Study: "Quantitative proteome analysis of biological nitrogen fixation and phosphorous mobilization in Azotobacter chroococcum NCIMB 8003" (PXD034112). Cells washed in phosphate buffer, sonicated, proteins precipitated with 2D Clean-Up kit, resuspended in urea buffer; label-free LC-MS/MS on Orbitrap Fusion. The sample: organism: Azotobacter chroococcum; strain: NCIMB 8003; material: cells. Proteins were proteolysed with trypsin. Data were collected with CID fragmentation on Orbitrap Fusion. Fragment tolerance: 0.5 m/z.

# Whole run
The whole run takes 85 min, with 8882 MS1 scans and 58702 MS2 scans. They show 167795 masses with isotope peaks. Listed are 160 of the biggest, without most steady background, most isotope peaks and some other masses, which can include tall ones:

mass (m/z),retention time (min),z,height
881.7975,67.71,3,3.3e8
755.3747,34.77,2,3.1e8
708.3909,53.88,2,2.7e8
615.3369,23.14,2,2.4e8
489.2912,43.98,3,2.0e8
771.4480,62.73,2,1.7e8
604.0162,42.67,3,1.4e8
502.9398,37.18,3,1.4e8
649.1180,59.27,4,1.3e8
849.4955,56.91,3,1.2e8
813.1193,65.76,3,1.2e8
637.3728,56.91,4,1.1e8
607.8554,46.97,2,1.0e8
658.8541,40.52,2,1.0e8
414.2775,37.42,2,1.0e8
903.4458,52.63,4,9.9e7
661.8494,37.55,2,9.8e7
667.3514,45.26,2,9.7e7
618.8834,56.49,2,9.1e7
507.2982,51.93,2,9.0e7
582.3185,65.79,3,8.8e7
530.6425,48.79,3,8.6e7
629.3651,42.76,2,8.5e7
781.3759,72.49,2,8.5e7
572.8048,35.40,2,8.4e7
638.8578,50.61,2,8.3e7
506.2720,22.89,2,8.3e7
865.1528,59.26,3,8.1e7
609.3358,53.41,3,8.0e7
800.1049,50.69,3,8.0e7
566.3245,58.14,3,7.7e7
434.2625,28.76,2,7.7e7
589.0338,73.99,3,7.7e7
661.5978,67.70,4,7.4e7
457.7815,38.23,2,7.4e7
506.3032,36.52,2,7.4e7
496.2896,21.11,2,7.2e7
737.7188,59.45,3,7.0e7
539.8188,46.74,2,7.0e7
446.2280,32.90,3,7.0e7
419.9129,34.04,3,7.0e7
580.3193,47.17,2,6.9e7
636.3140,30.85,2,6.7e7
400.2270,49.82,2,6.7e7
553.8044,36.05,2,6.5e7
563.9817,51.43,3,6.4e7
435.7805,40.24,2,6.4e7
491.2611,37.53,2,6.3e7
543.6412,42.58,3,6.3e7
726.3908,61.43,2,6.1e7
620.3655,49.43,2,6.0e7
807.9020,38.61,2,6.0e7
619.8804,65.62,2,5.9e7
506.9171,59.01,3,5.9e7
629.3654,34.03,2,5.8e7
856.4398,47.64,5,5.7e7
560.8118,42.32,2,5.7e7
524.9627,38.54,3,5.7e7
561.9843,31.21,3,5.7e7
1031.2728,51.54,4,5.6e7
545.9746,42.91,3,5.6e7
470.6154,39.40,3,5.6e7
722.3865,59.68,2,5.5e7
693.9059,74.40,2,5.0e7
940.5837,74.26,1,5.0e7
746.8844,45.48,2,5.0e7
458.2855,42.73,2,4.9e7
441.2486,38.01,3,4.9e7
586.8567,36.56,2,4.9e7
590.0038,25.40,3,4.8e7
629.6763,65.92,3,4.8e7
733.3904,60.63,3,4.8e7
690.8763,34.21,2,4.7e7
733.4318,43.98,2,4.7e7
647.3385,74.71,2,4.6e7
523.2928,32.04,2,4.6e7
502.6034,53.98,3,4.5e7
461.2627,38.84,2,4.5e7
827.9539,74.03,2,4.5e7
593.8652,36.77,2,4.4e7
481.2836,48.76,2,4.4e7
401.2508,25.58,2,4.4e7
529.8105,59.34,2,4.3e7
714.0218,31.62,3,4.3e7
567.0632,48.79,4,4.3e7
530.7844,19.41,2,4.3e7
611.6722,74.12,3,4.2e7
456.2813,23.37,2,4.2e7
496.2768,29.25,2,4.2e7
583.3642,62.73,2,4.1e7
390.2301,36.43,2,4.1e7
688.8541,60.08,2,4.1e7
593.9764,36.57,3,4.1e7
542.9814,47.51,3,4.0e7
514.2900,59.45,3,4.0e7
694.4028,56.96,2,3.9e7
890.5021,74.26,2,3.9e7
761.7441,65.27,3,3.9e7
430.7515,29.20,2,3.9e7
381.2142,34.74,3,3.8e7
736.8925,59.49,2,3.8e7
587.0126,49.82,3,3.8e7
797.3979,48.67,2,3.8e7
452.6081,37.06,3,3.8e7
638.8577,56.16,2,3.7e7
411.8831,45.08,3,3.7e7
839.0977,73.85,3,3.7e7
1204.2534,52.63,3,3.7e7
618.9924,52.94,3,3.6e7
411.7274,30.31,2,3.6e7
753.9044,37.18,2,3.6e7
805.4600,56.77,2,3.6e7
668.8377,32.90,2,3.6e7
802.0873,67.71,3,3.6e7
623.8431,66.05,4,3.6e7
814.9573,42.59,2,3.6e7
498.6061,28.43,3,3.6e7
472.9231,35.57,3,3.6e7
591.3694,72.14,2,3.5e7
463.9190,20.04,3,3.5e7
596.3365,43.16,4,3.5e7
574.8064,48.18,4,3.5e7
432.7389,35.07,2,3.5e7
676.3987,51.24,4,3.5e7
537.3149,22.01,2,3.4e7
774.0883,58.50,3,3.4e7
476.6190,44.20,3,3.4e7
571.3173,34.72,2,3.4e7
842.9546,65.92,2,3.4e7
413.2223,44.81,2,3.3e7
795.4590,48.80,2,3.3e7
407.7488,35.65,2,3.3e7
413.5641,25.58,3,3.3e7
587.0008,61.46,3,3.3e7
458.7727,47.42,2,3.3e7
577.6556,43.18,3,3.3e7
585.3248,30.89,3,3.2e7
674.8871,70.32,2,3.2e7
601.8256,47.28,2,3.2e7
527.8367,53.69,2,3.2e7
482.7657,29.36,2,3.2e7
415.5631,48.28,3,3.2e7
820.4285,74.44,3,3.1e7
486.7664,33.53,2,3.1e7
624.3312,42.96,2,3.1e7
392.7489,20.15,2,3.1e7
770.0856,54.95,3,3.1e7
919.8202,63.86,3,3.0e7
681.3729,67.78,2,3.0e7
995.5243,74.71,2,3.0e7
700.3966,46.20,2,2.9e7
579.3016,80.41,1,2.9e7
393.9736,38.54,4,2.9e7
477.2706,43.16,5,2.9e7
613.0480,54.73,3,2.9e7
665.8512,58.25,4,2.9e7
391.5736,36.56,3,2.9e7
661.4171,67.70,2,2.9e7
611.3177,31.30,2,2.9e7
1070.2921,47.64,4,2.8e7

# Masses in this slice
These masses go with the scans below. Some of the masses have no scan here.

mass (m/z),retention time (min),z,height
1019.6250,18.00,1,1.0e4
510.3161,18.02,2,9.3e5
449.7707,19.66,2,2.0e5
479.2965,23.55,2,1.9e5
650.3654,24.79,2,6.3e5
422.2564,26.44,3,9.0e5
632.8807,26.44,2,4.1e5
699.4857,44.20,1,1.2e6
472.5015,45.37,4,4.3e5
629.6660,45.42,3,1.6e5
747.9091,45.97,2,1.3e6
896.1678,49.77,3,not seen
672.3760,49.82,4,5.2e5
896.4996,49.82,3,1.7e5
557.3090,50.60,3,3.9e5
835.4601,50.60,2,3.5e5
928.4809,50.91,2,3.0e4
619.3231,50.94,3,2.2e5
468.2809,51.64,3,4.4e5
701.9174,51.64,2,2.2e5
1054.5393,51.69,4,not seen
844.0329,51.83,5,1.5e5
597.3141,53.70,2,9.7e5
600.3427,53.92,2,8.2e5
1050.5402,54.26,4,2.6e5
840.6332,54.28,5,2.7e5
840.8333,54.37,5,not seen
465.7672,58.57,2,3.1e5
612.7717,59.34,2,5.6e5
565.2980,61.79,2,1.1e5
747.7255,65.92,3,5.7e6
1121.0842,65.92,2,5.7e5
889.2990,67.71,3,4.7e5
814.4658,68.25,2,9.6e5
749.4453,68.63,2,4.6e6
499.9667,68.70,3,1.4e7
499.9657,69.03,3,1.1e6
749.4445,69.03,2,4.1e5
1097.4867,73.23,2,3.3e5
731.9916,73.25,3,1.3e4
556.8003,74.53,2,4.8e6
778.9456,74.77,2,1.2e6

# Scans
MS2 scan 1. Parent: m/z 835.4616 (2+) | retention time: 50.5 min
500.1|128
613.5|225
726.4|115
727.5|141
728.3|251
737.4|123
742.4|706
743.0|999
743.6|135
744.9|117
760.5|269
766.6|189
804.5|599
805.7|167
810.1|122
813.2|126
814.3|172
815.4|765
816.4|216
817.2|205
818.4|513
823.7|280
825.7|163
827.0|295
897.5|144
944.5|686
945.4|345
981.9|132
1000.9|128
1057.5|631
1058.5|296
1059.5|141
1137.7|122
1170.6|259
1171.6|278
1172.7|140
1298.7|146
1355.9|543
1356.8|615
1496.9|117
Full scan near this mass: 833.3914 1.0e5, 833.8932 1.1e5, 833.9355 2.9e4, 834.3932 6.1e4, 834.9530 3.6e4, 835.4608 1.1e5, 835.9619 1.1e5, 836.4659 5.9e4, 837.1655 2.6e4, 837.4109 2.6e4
Suggested sequence: SVKGQLLESGYGYLR
Confidence: very high, 99%
Explained peaks: b5 (500.1), b6 (613.5), b7 (726.4), y6 (728.3), y13++ (742.4), y7 (815.4), y7 M+1 (816.4), y8 (944.5), y8 M+1 (945.4), y9 (1057.5), y9 M+1 (1058.5), y10 (1170.6), y11 (1298.7), y12 (1355.9)

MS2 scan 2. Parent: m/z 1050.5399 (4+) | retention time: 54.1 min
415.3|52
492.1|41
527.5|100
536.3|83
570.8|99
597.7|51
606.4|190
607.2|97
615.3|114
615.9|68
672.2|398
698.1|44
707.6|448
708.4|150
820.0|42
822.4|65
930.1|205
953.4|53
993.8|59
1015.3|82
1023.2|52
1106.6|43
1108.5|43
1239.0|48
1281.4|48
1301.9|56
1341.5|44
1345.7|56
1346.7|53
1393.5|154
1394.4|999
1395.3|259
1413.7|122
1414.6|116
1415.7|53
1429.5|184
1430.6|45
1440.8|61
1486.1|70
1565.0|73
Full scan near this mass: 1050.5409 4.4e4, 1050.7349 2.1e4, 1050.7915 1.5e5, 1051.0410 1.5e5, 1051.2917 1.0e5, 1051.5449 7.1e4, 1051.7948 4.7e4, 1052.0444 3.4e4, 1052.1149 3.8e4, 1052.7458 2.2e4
Suggested sequence: RMQFQHATASALAPQTEDGDLEVVEEPQAGAVPVRPEPK
Confidence: low, 60%
Explained peaks: b9-H2O++ (527.5), b9++ (536.3), b10-H2O++ (570.8), b11-H2O++ (606.4), b11++ (615.3), b12++ (672.2), b13++ (707.6), b15++ (820.0), y7 (822.4), y27+++ (953.4), y21++ (1108.5), y24++ (1281.4), y13 (1345.7), y13 M+1 (1346.7), y26++ (1393.5), b13 (1413.7), b13 M+1 (1414.6), y27++ (1429.5), y28++ (1486.1), y30++ (1565.0)

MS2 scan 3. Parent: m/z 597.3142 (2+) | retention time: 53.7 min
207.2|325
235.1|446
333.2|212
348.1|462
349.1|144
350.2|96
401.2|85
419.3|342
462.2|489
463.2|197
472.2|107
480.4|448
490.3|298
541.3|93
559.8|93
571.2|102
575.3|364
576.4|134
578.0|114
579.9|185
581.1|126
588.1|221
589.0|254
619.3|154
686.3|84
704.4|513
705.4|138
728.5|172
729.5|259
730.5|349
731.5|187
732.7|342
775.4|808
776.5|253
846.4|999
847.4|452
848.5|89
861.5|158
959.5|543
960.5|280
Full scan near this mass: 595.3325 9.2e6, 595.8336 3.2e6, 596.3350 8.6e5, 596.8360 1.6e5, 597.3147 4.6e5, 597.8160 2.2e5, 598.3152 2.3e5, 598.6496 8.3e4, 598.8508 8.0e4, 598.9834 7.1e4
Suggested sequence: SFIAAEIEDAK
Confidence: very high, 99%
Explained peaks: a2 (207.2), b2 (235.1), y3 (333.2), b3 (348.1), b4-H2O (401.2), b4 (419.3), y4 (462.2), y4 M+1 (463.2), y9++ (480.4), b5 (490.3), y5 (575.3), y5 M+1 (576.4), precursor-H2O++ (588.1), b6 (619.3), y6 (704.4), y6 M+1 (705.4), y7 (775.4), y7 M+1 (776.5), y8 (846.4), y8 M+1 (847.4), b8 (861.5), y9 (959.5), y9 M+1 (960.5)

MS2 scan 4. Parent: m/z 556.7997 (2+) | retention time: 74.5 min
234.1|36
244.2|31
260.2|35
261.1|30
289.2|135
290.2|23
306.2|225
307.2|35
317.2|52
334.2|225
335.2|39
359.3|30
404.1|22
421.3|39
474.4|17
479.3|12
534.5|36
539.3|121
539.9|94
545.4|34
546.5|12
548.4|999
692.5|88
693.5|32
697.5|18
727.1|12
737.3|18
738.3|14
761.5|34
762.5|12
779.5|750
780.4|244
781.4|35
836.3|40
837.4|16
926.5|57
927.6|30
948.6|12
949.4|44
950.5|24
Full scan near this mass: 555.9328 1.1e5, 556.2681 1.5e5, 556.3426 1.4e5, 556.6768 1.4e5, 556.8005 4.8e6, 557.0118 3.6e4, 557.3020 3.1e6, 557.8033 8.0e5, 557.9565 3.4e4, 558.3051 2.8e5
Suggested sequence: WFSFADVLK
Confidence: very high, 99%
Explained peaks: y2 (260.2), a2 (306.2), b2-NH3 (317.2), b2 (334.2), y3 (359.3), b3 (421.3), y5 (545.4), y5 M+1 (546.5), y6 (692.5), y6 M+1 (693.5), y7-H2O (761.5), y7 (779.5), y7 M+1 (780.4), y8 (926.5), y8 M+1 (927.6), b8-NH3 (949.4), b8-NH3 M+1 (950.5)

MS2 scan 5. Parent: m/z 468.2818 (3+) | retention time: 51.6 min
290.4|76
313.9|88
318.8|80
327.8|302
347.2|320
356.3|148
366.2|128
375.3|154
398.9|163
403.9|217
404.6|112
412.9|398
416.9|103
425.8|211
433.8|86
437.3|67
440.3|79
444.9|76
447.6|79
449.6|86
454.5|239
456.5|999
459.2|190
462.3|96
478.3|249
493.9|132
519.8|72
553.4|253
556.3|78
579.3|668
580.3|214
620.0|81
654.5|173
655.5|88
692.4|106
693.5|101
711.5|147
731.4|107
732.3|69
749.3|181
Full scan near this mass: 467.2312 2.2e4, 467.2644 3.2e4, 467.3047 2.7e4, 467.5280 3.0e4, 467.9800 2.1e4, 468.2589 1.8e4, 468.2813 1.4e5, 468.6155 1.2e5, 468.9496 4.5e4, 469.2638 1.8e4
Suggested sequence: LRVALTGLTMAEK
Confidence: very high, 99%
Explained peaks: y5++ (290.4), b6-H2O++ (318.8), b6++ (327.8), y3 (347.2), b7++ (356.3), y7++ (375.3), b8-H2O++ (403.9), b8++ (412.9), y8++ (425.8), b4 (440.3), b9-H2O++ (454.5), precursor-H2O+++ (462.3), y4 (478.3), b10-H2O++ (519.8), b5 (553.4), y5 (579.3), y5 M+1 (580.3), b12-H2O++ (620.0), b6 (654.5), b6 M+1 (655.5), y6 (692.4), b7 (711.5), y7-H2O (731.4), y7 (749.3)

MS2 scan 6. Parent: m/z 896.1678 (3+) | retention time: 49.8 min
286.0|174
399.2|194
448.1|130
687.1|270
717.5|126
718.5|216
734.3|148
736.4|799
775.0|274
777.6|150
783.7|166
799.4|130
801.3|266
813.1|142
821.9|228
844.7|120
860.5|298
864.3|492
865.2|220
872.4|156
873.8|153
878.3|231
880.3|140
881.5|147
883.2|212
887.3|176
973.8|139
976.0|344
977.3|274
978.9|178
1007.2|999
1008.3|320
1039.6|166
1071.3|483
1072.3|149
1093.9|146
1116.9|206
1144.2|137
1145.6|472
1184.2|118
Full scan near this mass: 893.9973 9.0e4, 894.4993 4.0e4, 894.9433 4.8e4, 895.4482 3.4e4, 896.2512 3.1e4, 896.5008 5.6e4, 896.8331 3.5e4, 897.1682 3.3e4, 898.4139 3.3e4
Suggested sequence: VWIFKGEVIGGQHEELKPQAPAPR
Confidence: high, 90%
Explained peaks: b2 (286.0), b3 (399.2), y12++ (687.1), b13-H2O++ (717.5), y7 (736.4), y22+++ (801.3), b7 (860.5), y8 or y16++ (864.3), b17++ (976.0), y9 (977.3), y18++ (978.9), y19++ (1007.2), y20++ (1071.3)

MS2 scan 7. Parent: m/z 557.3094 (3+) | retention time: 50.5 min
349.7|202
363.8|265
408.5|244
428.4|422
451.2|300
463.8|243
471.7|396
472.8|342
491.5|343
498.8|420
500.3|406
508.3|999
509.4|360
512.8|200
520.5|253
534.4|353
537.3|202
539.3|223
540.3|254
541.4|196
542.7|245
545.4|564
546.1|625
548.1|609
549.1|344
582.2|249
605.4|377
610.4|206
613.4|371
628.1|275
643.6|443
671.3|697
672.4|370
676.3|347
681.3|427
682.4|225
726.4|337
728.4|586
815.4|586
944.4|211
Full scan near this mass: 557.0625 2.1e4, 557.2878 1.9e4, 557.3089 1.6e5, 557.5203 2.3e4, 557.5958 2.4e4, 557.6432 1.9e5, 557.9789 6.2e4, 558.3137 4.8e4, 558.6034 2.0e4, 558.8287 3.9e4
The same neutral mass as scan 1, at another charge and at about the same time. The peaks in common include scan 1's b6, b7, y6, y7 and y8.
Suggested sequence: SVKGQLLESGYGYLR
Confidence: very high, 99%
Explained peaks: b7++ (363.8), y7++ (408.5), b8++ (428.4), y3 (451.2), b9++ (471.7), b10++ or b5 (500.3), y4 (508.3), y4 M+1 (509.4), y9-H2O++ (520.5), b11++ (582.2), b12++ (610.4), b6 (613.4), y5 (671.3), y5 M+1 (672.4), b7 (726.4), y6 (728.4), y7 (815.4), y8 (944.4)

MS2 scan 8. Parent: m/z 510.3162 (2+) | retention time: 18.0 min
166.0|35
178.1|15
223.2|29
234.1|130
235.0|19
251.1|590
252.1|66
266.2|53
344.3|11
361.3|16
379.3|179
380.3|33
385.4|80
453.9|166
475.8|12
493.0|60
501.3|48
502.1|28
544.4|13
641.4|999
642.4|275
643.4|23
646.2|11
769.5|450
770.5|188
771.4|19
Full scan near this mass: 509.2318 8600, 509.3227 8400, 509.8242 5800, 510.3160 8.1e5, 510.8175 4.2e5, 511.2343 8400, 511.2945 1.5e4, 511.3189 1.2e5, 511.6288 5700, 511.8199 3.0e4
Suggested sequence: IHKPAVQAR
Confidence: very high, 99%
Explained peaks: a2 (223.2), b2-NH3 (234.1), b2 (251.1), b3 (379.3), b3 M+1 (380.3), y7++ (385.4), y8++ (453.9), precursor-H2O++ (501.3), y6 (641.4), y6 M+1 (642.4), y7 (769.5), y7 M+1 (770.5)

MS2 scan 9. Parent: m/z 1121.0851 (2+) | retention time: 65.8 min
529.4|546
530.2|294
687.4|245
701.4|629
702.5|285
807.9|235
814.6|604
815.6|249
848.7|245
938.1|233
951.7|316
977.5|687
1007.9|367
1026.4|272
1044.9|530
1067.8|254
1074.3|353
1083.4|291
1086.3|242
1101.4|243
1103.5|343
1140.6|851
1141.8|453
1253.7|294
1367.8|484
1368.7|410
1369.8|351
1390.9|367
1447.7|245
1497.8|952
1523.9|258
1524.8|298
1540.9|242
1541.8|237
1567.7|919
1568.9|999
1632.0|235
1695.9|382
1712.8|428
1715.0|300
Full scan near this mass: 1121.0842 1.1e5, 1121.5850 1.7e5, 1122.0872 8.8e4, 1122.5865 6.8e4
Suggested sequence: SANC[Carbamidomethyl]LKAENIYYIGDLIQR
Confidence: very high, 99%
Explained peaks: y4 (529.4), y6 (701.4), y6 M+1 (702.5), y7 (814.6), y7 M+1 (815.6), y14++ (848.7), y8 (977.5), b10-H2O (1083.4), b10 (1101.4), y9 (1140.6), y9 M+1 (1141.8), y10 (1253.7), y11 (1367.8), y11 M+1 (1368.7), b13 (1540.9), b13 M+1 (1541.8), y13 (1567.7), y14 (1695.9), b15 (1712.8)

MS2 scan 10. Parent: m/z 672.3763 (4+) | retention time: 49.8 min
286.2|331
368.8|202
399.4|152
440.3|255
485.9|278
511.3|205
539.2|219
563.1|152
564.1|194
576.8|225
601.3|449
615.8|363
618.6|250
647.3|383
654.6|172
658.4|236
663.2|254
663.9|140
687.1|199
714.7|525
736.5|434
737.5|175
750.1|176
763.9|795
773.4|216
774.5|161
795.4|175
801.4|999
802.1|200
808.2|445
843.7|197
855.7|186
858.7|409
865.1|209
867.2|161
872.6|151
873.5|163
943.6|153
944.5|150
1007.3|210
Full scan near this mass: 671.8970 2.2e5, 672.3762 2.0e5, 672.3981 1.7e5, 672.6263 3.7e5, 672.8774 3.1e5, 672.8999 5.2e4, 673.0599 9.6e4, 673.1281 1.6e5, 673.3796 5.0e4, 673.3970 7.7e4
The same neutral mass as scan 6, at another charge and at about the same time. Shared peaks include that scan's b2, b3, y7, y12++, y19++ and y22+++.
Suggested sequence: VWIFKGEVIGGQHEELKPQAPAPR
Confidence: very high, 99%
Explained peaks: b2 (286.2), y7++ (368.8), b3 (399.4), y4 (440.3), y5 (511.3), y15+++ (539.2), y16+++ (576.8), y11++ (618.6), y12++ (687.1), y20+++ (714.7), y7 (736.5), y7 M+1 (737.5), b20+++ (750.1), y22+++ (801.4), y15++ (808.2), b15++ or y16-H2O++ (855.7), y19++ (1007.3)

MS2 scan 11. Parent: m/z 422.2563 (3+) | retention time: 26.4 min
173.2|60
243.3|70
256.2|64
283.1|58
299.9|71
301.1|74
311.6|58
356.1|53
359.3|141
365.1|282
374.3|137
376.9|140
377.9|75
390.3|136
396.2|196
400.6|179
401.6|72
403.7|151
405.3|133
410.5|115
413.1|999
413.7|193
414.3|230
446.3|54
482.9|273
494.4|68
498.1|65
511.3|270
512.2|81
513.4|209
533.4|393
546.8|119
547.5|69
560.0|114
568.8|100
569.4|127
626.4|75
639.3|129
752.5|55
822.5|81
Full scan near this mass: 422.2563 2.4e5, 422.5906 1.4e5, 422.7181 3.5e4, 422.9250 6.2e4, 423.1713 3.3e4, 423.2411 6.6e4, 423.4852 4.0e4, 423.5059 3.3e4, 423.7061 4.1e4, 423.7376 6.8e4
Suggested sequence: GDKIVIQHLNK
Confidence: very high, 99%
Explained peaks: y4++ (256.2), b3-H2O (283.1), b3 (301.1), y9+++ (365.1), y3 (374.3), y6++ (376.9), b4-H2O (396.2), b4 (414.3), b8++ (446.3), y8++ (482.9), y4 (511.3), y4 M+1 (512.2), b5 (513.4), y9++ (546.8), b10++ (560.0), b6 (626.4), y5 (639.3), y6 (752.5)

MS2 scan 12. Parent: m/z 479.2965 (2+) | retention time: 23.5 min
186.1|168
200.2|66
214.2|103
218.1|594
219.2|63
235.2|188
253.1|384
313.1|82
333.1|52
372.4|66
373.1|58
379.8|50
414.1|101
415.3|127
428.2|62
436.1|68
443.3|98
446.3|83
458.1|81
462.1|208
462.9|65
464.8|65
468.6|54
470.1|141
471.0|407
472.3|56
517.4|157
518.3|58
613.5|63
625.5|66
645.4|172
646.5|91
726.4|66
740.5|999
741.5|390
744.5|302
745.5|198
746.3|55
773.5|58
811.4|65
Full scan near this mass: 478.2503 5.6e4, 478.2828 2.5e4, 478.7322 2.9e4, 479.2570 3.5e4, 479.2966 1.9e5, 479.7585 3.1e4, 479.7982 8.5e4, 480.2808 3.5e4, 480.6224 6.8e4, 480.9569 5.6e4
Suggested sequence: NVVKAIDAK
Confidence: very high, 99%
Explained peaks: a2 (186.1), y2-H2O (200.2), b2 (214.2), y2 (218.1), b3 (313.1), y4-H2O (428.2), y4 (446.3), y5 (517.4), y5 M+1 (518.3), b6 (625.5), y6 (645.4), y6 M+1 (646.5), b7 (740.5), b7 M+1 (741.5), y7 (744.5), b8 (811.4)

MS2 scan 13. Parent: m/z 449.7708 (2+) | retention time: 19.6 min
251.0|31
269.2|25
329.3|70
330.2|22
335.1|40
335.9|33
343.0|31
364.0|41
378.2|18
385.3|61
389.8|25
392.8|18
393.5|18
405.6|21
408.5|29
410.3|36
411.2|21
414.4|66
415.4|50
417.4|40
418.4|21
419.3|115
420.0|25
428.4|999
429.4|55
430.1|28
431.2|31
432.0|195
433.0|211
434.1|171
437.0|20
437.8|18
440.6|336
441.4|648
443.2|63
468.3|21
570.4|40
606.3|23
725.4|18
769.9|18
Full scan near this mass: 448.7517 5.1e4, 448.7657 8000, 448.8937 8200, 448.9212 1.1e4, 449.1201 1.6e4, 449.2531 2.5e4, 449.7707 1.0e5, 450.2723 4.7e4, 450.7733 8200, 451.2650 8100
Suggested sequence: no peptide assigned

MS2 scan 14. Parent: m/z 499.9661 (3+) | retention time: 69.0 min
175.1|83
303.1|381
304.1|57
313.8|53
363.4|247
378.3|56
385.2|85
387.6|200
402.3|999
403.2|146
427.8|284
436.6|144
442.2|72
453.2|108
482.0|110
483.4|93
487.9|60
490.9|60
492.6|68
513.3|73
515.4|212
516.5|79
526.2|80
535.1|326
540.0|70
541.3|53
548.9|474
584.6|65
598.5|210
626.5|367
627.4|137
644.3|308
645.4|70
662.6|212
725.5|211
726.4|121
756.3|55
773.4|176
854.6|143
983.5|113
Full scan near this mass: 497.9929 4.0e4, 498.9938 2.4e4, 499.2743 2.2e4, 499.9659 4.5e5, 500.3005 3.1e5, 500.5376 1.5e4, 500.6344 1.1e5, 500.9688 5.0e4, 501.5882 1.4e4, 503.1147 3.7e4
Suggested sequence: AKLEALVEELVQR
Confidence: very high, 99%
Explained peaks: y1 (175.1), y2 (303.1), b6++ (313.8), b7++ (363.4), y6-H2O++ (378.3), y3-NH3 (385.2), y6++ (387.6), y3 (402.3), y3 M+1 (403.2), b8++ or y7-H2O++ (427.8), y7++ (436.6), b4 (442.2), b9-H2O++ (483.4), b9++ (492.6), b5 (513.3), y4 (515.4), y4 M+1 (516.5), b10-H2O++ (540.0), b10++ (548.9), b11++ (598.5), b6 (626.5), b6 M+1 (627.4), y5 (644.3), y5 M+1 (645.4), b12++ (662.6), b7 (725.5), b7 M+1 (726.4), y6-NH3 (756.3), y6 (773.4), b8 (854.6), b9 (983.5)

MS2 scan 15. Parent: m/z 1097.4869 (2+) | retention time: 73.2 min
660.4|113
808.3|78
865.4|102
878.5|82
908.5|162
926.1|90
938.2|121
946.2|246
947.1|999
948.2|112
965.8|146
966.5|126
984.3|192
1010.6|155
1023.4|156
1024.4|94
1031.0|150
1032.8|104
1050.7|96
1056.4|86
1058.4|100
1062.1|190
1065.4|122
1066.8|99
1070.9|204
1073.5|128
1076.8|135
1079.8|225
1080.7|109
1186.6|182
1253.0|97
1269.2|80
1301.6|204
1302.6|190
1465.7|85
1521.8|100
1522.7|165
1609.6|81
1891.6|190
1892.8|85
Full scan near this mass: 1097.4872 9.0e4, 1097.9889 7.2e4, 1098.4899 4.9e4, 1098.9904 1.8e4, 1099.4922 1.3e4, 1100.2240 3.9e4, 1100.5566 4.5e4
Suggested sequence: SSQPWSGYDYDTFADDIAR
Confidence: high, 90%
Explained peaks: y6 (660.4), a8 (865.4), y8 (908.5), y17++ (1010.6), y9 (1023.4), y9 M+1 (1024.4), y10 (1186.6), y11 (1301.6), y11 M+1 (1302.6), y13 (1521.8)

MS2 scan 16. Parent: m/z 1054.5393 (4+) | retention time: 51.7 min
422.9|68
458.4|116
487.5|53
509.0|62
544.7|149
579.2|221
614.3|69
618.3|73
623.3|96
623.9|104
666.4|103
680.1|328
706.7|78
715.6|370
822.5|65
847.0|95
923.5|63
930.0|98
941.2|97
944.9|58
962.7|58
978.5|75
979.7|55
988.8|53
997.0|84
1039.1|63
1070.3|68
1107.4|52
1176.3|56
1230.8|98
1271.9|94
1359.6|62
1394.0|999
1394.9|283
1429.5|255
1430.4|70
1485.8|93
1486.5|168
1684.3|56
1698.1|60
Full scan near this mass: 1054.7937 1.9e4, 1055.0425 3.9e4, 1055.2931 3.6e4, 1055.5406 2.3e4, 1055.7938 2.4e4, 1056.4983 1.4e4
Suggested sequence: RM[Oxidation]QFQHATASALAPQTEDGDLEVVEEPQAGAVPVRPEPK
Confidence: high, 90%
Explained peaks: b6++ (422.9), b7++ (458.4), b8++ (509.0), b9++ (544.7), b4 (579.2), b11++ (623.3), b12++ (680.1), b13++ (715.6), y7 (822.5), y23++ (1230.8), y26++ (1394.0), y27++ or b13 (1429.5), y28++ (1485.8)

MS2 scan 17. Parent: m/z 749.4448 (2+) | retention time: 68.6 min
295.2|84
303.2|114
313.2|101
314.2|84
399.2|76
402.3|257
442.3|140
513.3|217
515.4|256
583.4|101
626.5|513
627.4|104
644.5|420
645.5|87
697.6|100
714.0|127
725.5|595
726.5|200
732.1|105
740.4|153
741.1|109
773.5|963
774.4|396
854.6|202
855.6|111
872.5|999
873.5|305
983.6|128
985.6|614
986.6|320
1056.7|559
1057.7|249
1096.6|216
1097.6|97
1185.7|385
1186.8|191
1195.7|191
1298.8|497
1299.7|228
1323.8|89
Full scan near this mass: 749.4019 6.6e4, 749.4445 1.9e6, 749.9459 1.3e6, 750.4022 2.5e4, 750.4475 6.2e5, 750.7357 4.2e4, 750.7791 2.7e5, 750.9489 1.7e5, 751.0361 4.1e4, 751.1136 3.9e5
The same neutral mass as scan 14, in a different charge state and at about the same time. The peaks in common include that scan's b7, b8, b9, y2, y3, y4, y5 and y6.
Suggested sequence: AKLEALVEELVQR
Confidence: very high, 99%
Explained peaks: b3-H2O (295.2), y2 (303.2), b3 (313.2), y3 (402.3), b4 (442.3), b5 (513.3), y4 (515.4), b6 (626.5), y5 (644.5), y5 M+1 (645.5), y12++ (714.0), b7 (725.5), b7 M+1 (726.5), precursor-H2O++ (740.4), y6 (773.5), y6 M+1 (774.4), b8 (854.6), b8 M+1 (855.6), y7 (872.5), y7 M+1 (873.5), b9 (983.6), y8 (985.6), y8 M+1 (986.6), y9 (1056.7), y9 M+1 (1057.7), b10 (1096.6), b10 M+1 (1097.6), y10 (1185.7), y10 M+1 (1186.8), b11 (1195.7), y11 (1298.8), y11 M+1 (1299.7), b12 (1323.8)

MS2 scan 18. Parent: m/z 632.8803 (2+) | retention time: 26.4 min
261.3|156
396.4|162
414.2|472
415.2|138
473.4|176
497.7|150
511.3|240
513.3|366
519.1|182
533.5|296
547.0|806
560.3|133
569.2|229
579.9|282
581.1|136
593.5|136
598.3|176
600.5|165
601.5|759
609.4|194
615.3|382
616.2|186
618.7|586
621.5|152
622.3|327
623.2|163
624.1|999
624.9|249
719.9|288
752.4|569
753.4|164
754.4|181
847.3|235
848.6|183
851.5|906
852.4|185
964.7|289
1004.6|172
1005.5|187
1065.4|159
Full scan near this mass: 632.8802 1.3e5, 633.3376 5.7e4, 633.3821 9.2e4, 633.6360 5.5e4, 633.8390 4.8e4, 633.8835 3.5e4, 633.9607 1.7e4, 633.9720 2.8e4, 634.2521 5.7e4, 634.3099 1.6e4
Same neutral mass as scan 11, in a different charge state and at about the same time. The peaks in common include scan 11's b4, b5, y4, y6 and y9++.
Suggested sequence: GDKIVIQHLNK
Confidence: very high, 99%
Explained peaks: y2 (261.3), b4 (414.2), b4 M+1 (415.2), y4 (511.3), b5 (513.3), y9++ (547.0), b6-NH3 (609.4), precursor-H2O++ (624.1), y6 (752.4), y6 M+1 (753.4), b7 (754.4), y7 (851.5), y7 M+1 (852.4), y8 (964.7), b9 (1004.6)

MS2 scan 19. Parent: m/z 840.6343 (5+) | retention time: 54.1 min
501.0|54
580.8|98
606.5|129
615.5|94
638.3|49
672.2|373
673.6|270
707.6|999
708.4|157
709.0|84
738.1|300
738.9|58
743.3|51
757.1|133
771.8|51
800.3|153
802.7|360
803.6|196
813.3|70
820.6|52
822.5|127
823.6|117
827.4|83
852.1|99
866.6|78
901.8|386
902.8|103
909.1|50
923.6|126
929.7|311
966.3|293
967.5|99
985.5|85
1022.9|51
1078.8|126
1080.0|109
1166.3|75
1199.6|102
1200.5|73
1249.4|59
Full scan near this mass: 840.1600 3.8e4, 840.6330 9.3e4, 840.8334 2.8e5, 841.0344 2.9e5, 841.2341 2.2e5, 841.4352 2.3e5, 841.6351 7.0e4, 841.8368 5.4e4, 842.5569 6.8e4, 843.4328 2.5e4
Compared with scan 16, the neutral mass is about 15.99 Da lighter. The peaks in common include scan 16's y7. Moved by the same mass, divided by the ion's charge: scan 16's b8++ to 501.0, b11++ to 615.5, b12++ to 672.2, b13++ to 707.6.
Suggested sequence: RMQFQHATASALAPQTEDGDLEVVEEPQAGAVPVRPEPK
Confidence: high, 90%
Explained peaks: b8++ (501.0), b11++ (615.5), b12++ (672.2), y13++ (673.6), b13++ (707.6), y14++ (738.1), b21+++ (757.1), b22+++ or a6 (800.3), y15++ (802.7), y7 (822.5), y16++ (852.1), y17++ (901.8), y26+++ (929.7), y18++ (966.3), y19++ (1022.9), b20++ (1078.8), y22++ (1166.3), b22++ (1199.6), b23++ (1249.4)

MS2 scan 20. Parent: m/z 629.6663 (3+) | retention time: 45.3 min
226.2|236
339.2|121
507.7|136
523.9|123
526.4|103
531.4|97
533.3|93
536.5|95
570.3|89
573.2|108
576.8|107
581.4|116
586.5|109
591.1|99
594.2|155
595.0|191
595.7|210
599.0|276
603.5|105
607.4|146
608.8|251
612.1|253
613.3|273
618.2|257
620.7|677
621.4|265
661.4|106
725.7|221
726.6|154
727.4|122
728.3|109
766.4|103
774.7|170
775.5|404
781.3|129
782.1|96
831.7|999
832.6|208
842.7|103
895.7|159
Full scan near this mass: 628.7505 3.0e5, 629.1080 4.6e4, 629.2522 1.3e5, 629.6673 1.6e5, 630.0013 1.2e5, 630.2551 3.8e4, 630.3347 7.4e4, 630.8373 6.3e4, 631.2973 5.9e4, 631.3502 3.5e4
Suggested sequence: PQIVFLPHEVHC[Carbamidomethyl]PEGK
Confidence: very high, 99%
Explained peaks: b2 (226.2), b3 (339.2), b9++ (531.4), y5-NH3 (573.2), y10++ (595.7), y12++ (725.7), y14++ (831.7), b14++ (842.7), y15++ (895.7)

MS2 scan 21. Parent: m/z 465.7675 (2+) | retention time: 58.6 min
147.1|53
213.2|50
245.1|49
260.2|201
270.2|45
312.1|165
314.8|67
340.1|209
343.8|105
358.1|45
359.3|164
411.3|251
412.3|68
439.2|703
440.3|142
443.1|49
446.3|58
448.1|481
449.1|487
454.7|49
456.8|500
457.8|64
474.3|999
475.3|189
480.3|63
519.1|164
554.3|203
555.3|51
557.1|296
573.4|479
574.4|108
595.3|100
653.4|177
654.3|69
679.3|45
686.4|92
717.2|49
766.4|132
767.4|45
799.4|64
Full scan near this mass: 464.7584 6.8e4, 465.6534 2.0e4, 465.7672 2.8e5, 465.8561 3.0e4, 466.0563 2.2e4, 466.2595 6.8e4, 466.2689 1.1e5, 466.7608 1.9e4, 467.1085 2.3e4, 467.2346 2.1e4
Suggested sequence: EDIVDVLK
Confidence: very high, 99%
Explained peaks: y1 (147.1), b2 (245.1), y2 (260.2), b3-H2O (340.1), y6++ (343.8), b3 (358.1), y3 (359.3), b4-H2O (439.2), b4-H2O M+1 (440.3), precursor-H2O++ (456.8), y4 (474.3), y4 M+1 (475.3), b5-H2O (554.3), y5 (573.4), y5 M+1 (574.4), b6-H2O (653.4), y6 (686.4), b7-H2O (766.4)

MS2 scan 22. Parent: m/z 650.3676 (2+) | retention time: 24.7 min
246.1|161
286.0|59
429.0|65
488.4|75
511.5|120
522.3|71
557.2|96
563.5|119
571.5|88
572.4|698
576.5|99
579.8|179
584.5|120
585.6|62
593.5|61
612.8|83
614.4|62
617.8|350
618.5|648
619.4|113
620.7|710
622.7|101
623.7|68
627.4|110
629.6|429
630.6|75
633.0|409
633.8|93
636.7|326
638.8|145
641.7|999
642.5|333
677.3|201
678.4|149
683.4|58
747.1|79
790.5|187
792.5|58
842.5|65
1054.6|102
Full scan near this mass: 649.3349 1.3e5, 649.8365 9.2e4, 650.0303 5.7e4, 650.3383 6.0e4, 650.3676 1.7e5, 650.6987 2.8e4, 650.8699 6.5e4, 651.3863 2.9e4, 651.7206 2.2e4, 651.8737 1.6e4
Suggested sequence: RELRQELEAR
Confidence: low, 60%
Explained peaks: y2 (246.1), b2 (286.0), y4 (488.4), b9++ or y9-H2O++ (563.5), y9++ (572.4), precursor-H2O++ (641.7), b5 (683.4), b8 (1054.6)

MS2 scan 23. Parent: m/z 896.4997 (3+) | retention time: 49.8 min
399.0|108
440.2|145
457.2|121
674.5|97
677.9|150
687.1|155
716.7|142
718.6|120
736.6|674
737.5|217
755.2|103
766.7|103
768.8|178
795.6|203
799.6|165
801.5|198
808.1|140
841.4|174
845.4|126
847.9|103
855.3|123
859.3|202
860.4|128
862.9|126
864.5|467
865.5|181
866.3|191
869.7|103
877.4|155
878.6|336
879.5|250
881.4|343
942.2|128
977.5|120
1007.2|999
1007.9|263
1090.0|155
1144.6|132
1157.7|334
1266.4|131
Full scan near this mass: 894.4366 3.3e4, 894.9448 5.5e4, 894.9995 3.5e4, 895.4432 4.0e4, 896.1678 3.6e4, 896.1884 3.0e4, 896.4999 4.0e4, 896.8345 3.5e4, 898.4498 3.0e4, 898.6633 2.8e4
Suggested sequence: VWIFKGEVIGGQHEELKPQAPAPR with an M+1 precursor
Confidence: high, 90%
Explained peaks: y4 (440.2), b5 (674.5), y12++ (687.1), y7 (736.6), y7 M+1 (737.5), y22+++ (801.5), y15++ (808.1), y8 (864.5), y8 M+1 (865.5), y9 (977.5), y19++ (1007.2), y21++ (1144.6)

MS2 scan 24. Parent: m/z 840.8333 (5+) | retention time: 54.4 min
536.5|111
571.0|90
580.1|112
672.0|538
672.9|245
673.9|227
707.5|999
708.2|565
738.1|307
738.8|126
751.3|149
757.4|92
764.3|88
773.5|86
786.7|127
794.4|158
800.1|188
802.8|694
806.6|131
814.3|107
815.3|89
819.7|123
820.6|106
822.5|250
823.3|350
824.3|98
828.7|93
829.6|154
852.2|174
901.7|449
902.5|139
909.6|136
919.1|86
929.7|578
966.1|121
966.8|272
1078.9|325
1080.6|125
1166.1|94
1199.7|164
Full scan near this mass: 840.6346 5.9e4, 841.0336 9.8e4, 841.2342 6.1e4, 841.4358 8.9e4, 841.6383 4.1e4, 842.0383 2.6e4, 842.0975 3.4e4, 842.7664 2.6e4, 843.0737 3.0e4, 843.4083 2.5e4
Suggested sequence: RMQFQHATASALAPQTEDGDLEVVEEPQAGAVPVRPEPK with an M+1 precursor
Confidence: moderate, 80%
Explained peaks: b9++ (536.5), b12++ (672.0), b13++ (707.5), y14++ (738.1), y7 (822.5), y16++ (852.2), y17++ (901.7), y26+++ (929.7), y18++ (966.1), b20++ (1078.9), y20++ (1080.6), y22++ (1166.1), b22++ (1199.7)

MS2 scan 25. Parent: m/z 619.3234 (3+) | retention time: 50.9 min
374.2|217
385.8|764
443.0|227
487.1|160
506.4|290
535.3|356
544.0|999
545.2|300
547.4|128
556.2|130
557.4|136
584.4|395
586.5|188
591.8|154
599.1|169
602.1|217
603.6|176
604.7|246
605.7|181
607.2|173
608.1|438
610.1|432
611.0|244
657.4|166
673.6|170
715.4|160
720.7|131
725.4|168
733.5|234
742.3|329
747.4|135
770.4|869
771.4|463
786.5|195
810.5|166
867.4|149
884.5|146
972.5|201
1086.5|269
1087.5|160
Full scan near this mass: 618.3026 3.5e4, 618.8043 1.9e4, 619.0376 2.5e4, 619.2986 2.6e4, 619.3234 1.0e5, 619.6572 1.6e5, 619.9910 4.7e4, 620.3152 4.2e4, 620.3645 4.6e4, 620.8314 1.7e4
Suggested sequence: KSLDAAEAWNPEGIAQR
Confidence: very high, 99%
Explained peaks: y3 (374.2), y7++ (385.8), y8++ (443.0), b9++ (487.1), b10++ (544.0), b6 (586.5), b7 (715.4), b14++ (742.3), y7 (770.4), y7 M+1 (771.4), b8 (786.5), y8 (884.5), b9 (972.5), b10 (1086.5), b10 M+1 (1087.5)

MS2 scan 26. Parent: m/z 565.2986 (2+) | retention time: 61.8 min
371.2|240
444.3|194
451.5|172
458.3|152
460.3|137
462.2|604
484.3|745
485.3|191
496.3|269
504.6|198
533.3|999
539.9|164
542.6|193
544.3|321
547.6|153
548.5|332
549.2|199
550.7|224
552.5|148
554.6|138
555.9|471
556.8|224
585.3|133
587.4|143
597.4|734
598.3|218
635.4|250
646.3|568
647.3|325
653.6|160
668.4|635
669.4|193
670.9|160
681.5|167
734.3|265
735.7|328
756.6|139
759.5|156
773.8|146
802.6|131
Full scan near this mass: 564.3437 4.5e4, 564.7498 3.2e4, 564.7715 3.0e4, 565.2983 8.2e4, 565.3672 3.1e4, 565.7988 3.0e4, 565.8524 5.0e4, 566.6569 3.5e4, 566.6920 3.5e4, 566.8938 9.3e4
Suggested sequence: AADLILAEQGE
Confidence: high, 90%
Explained peaks: b4 (371.2), y4 (462.2), b5 (484.3), b5 M+1 (485.3), y5 (533.3), b6 (597.4), b6 M+1 (598.3), y6 (646.3), b7 (668.4), b7 M+1 (669.4), y7 (759.5)

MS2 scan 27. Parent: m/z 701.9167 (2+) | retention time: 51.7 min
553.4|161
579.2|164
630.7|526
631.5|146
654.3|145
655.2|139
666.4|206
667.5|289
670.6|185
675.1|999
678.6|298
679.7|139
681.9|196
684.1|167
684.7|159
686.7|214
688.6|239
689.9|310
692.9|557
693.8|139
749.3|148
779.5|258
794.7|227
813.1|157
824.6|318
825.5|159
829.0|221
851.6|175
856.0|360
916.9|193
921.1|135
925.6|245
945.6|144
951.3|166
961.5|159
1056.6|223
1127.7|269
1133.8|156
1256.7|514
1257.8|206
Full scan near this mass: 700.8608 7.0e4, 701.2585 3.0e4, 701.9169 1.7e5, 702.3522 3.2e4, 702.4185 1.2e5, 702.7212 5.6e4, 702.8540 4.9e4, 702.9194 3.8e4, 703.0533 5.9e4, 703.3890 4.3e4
The same neutral mass as scan 5, at another charge and at about the same time. Shared peaks include scan 5's b5, b6, y5 and y7.
Suggested sequence: LRVALTGLTMAEK
Confidence: very high, 99%
Explained peaks: b5 (553.4), y5 (579.2), b6 (654.3), precursor-H2O++ (692.9), y7 (749.3), b8 (824.6), b8 M+1 (825.5), b9 (925.6), b10 (1056.6), b11 (1127.7), y11 (1133.8), b12 (1256.7), b12 M+1 (1257.8)

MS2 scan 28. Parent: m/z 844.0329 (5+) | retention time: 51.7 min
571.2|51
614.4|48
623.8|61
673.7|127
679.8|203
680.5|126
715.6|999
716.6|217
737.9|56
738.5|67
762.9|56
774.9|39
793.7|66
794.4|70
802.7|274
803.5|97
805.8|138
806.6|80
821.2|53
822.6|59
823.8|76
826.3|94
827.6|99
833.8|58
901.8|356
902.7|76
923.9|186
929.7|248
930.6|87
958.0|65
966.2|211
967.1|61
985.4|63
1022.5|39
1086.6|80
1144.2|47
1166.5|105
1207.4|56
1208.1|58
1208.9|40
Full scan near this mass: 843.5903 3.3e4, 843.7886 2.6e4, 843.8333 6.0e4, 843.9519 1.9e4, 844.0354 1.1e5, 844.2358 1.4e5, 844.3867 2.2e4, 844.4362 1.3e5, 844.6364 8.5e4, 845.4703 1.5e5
Suggested sequence: RM[Oxidation]QFQHATASALAPQTEDGDLEVVEEPQAGAVPVRPEPK with an M+1 precursor
Confidence: high, 85%
Explained peaks: y13++ (673.7), b12++ (679.8), b13++ (715.6), y14++ (737.9), y15++ (802.7), y7 (822.6), b6-H2O (826.3), y17++ (901.8), y26+++ (929.7), y18++ (966.2), y19++ (1022.5), b20++ (1086.6), y22++ (1166.5)

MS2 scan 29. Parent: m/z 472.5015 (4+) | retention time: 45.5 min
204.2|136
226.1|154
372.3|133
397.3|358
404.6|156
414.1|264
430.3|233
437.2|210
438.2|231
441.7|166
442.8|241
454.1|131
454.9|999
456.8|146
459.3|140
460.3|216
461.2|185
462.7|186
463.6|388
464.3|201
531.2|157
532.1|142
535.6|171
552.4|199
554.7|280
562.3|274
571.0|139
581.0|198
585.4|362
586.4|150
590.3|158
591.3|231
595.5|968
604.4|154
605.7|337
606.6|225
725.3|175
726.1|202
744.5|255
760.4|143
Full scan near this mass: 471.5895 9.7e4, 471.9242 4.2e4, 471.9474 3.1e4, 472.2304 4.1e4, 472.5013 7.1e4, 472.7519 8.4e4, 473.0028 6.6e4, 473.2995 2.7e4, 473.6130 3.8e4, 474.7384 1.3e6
Same neutral mass as scan 20, at another charge and at about the same time. The peaks in common include scan 20's b2, b9++, y10++ and y12++.
Suggested sequence: PQIVFLPHEVHC[Carbamidomethyl]PEGK
Confidence: very high, 99%
Explained peaks: y2 (204.2), b2 (226.1), y10+++ (397.3), y4 (430.3), b4 (438.2), b9++ (531.2), b10++ (581.0), b5 (585.4), b5 M+1 (586.4), y5 (590.3), y10++ (595.5), y12++ (725.3)

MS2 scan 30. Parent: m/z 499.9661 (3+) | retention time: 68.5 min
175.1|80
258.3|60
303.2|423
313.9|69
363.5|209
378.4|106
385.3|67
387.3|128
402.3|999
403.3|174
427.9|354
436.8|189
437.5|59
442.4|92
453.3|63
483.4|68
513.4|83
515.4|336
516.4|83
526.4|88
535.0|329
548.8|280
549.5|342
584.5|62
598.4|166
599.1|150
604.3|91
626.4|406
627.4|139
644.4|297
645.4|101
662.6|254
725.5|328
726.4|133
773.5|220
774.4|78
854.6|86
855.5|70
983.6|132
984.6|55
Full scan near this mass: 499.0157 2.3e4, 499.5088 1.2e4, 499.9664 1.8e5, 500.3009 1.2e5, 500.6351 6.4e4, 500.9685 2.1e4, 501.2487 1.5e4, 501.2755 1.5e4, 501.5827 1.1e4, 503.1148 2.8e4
Same precursor as scan 14. Shared peaks include that scan's y1, y2, y3, y4, y5, y6, y6++ and y7++.
Suggested sequence: AKLEALVEELVQR
Confidence: very high, 99%
Explained peaks: y1 (175.1), y4++ (258.3), y2 (303.2), b6++ (313.9), b7++ (363.5), y6-H2O++ (378.4), y3-NH3 (385.3), y6++ (387.3), y3 (402.3), y3 M+1 (403.3), b8++ (427.9), y7++ (436.8), b4 (442.4), b9-H2O++ (483.4), b5 (513.4), y4 (515.4), y4 M+1 (516.4), b10++ (548.8), y10-H2O++ (584.5), b11++ (598.4), b6 (626.4), y5 (644.4), y5 M+1 (645.4), b12++ (662.6), b7 (725.5), b7 M+1 (726.4), y6 (773.5), y6 M+1 (774.4), b8 (854.6), b9 (983.6), b9 M+1 (984.6)

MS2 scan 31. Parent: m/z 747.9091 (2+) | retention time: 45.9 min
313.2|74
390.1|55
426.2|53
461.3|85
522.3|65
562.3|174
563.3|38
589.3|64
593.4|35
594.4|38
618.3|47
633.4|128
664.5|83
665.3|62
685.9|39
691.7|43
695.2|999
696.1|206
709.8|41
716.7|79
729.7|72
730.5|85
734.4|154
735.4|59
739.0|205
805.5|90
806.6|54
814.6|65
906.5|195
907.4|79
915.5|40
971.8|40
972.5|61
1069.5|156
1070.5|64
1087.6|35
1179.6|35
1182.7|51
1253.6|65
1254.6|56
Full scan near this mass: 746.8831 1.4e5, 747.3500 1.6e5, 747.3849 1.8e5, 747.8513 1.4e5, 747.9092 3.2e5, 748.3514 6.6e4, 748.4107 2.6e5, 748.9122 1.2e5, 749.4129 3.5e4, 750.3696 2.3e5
Suggested sequence: IQALYTATATATGGR
Confidence: very high, 99%
Explained peaks: b3 (313.2), y4 (390.1), b4 (426.2), y5 (461.3), y6 (562.3), y6 M+1 (563.3), b5 (589.3), y13-H2O++ (618.3), y7 (633.4), y8 (734.4), y8 M+1 (735.4), precursor-H2O++ (739.0), y9 (805.5), y9 M+1 (806.6), y10 (906.5), y10 M+1 (907.4), b9-H2O (915.5), y11 (1069.5), y11 M+1 (1070.5), b11-H2O (1087.6), y12 (1182.7), y13 (1253.6), y13 M+1 (1254.6)

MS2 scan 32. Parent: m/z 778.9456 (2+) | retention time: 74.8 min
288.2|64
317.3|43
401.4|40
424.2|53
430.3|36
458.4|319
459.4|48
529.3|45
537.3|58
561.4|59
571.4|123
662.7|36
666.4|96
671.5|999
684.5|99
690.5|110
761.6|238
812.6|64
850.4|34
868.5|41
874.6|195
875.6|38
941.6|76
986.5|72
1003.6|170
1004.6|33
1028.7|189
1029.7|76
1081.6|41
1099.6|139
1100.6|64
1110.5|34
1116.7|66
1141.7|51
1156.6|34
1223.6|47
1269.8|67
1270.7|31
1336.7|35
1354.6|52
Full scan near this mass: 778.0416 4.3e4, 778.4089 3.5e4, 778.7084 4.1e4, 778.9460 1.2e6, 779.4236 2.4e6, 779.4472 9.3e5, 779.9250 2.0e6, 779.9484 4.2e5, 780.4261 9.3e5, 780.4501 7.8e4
Suggested sequence: SAEQLSEQLLGLLR
Confidence: very high, 99%
Explained peaks: y3 (401.4), y4 (458.4), y4 M+1 (459.4), b5 (529.3), y5 (571.4), y6-H2O (666.4), y6 (684.5), y7 (812.6), y8 (941.6), b9 (986.5), y9 (1028.7), y9 M+1 (1029.7), b10-H2O (1081.6), b10 (1099.6), b10 M+1 (1100.6), y10 (1141.7), b11 (1156.6)

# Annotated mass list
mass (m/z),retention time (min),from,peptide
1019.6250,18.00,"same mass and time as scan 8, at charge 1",IHKPAVQAR
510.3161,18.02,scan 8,IHKPAVQAR
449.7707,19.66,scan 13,unlabelled
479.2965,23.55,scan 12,NVVKAIDAK
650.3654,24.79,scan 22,RELRQELEAR (uncertain)
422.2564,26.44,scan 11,GDKIVIQHLNK
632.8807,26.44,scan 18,GDKIVIQHLNK
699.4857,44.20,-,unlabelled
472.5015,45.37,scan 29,PQIVFLPHEVHC[Carbamidomethyl]PEGK
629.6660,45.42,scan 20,PQIVFLPHEVHC[Carbamidomethyl]PEGK
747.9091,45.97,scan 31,IQALYTATATATGGR
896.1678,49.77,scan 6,VWIFKGEVIGGQHEELKPQAPAPR
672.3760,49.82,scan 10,VWIFKGEVIGGQHEELKPQAPAPR
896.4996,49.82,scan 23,VWIFKGEVIGGQHEELKPQAPAPR with an M+1 precursor
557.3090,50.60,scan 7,SVKGQLLESGYGYLR
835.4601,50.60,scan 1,SVKGQLLESGYGYLR
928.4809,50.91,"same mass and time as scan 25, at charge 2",KSLDAAEAWNPEGIAQR
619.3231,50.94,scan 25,KSLDAAEAWNPEGIAQR
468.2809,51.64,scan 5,LRVALTGLTMAEK
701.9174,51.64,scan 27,LRVALTGLTMAEK
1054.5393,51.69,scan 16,RM[Oxidation]QFQHATASALAPQTEDGDLEVVEEPQAGAVPVRPEPK
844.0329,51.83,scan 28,RM[Oxidation]QFQHATASALAPQTEDGDLEVVEEPQAGAVPVRPEPK with an M+1 precursor
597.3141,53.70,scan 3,SFIAAEIEDAK
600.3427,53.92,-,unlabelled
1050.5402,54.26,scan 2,RMQFQHATASALAPQTEDGDLEVVEEPQAGAVPVRPEPK (uncertain)
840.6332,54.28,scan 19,RMQFQHATASALAPQTEDGDLEVVEEPQAGAVPVRPEPK
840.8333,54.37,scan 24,RMQFQHATASALAPQTEDGDLEVVEEPQAGAVPVRPEPK with an M+1 precursor (uncertain)
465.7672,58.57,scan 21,EDIVDVLK
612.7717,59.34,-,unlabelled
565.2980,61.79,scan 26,AADLILAEQGE
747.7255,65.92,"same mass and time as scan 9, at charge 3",SANC[Carbamidomethyl]LKAENIYYIGDLIQR
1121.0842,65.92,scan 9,SANC[Carbamidomethyl]LKAENIYYIGDLIQR
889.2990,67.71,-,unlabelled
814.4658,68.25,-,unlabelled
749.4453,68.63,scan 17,AKLEALVEELVQR
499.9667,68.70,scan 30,AKLEALVEELVQR
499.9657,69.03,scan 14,AKLEALVEELVQR
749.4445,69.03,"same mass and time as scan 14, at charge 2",AKLEALVEELVQR
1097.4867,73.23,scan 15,SSQPWSGYDYDTFADDIAR
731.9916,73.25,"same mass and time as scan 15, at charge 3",SSQPWSGYDYDTFADDIAR
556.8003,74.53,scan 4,WFSFADVLK
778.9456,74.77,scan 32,SAEQLSEQLLGLLR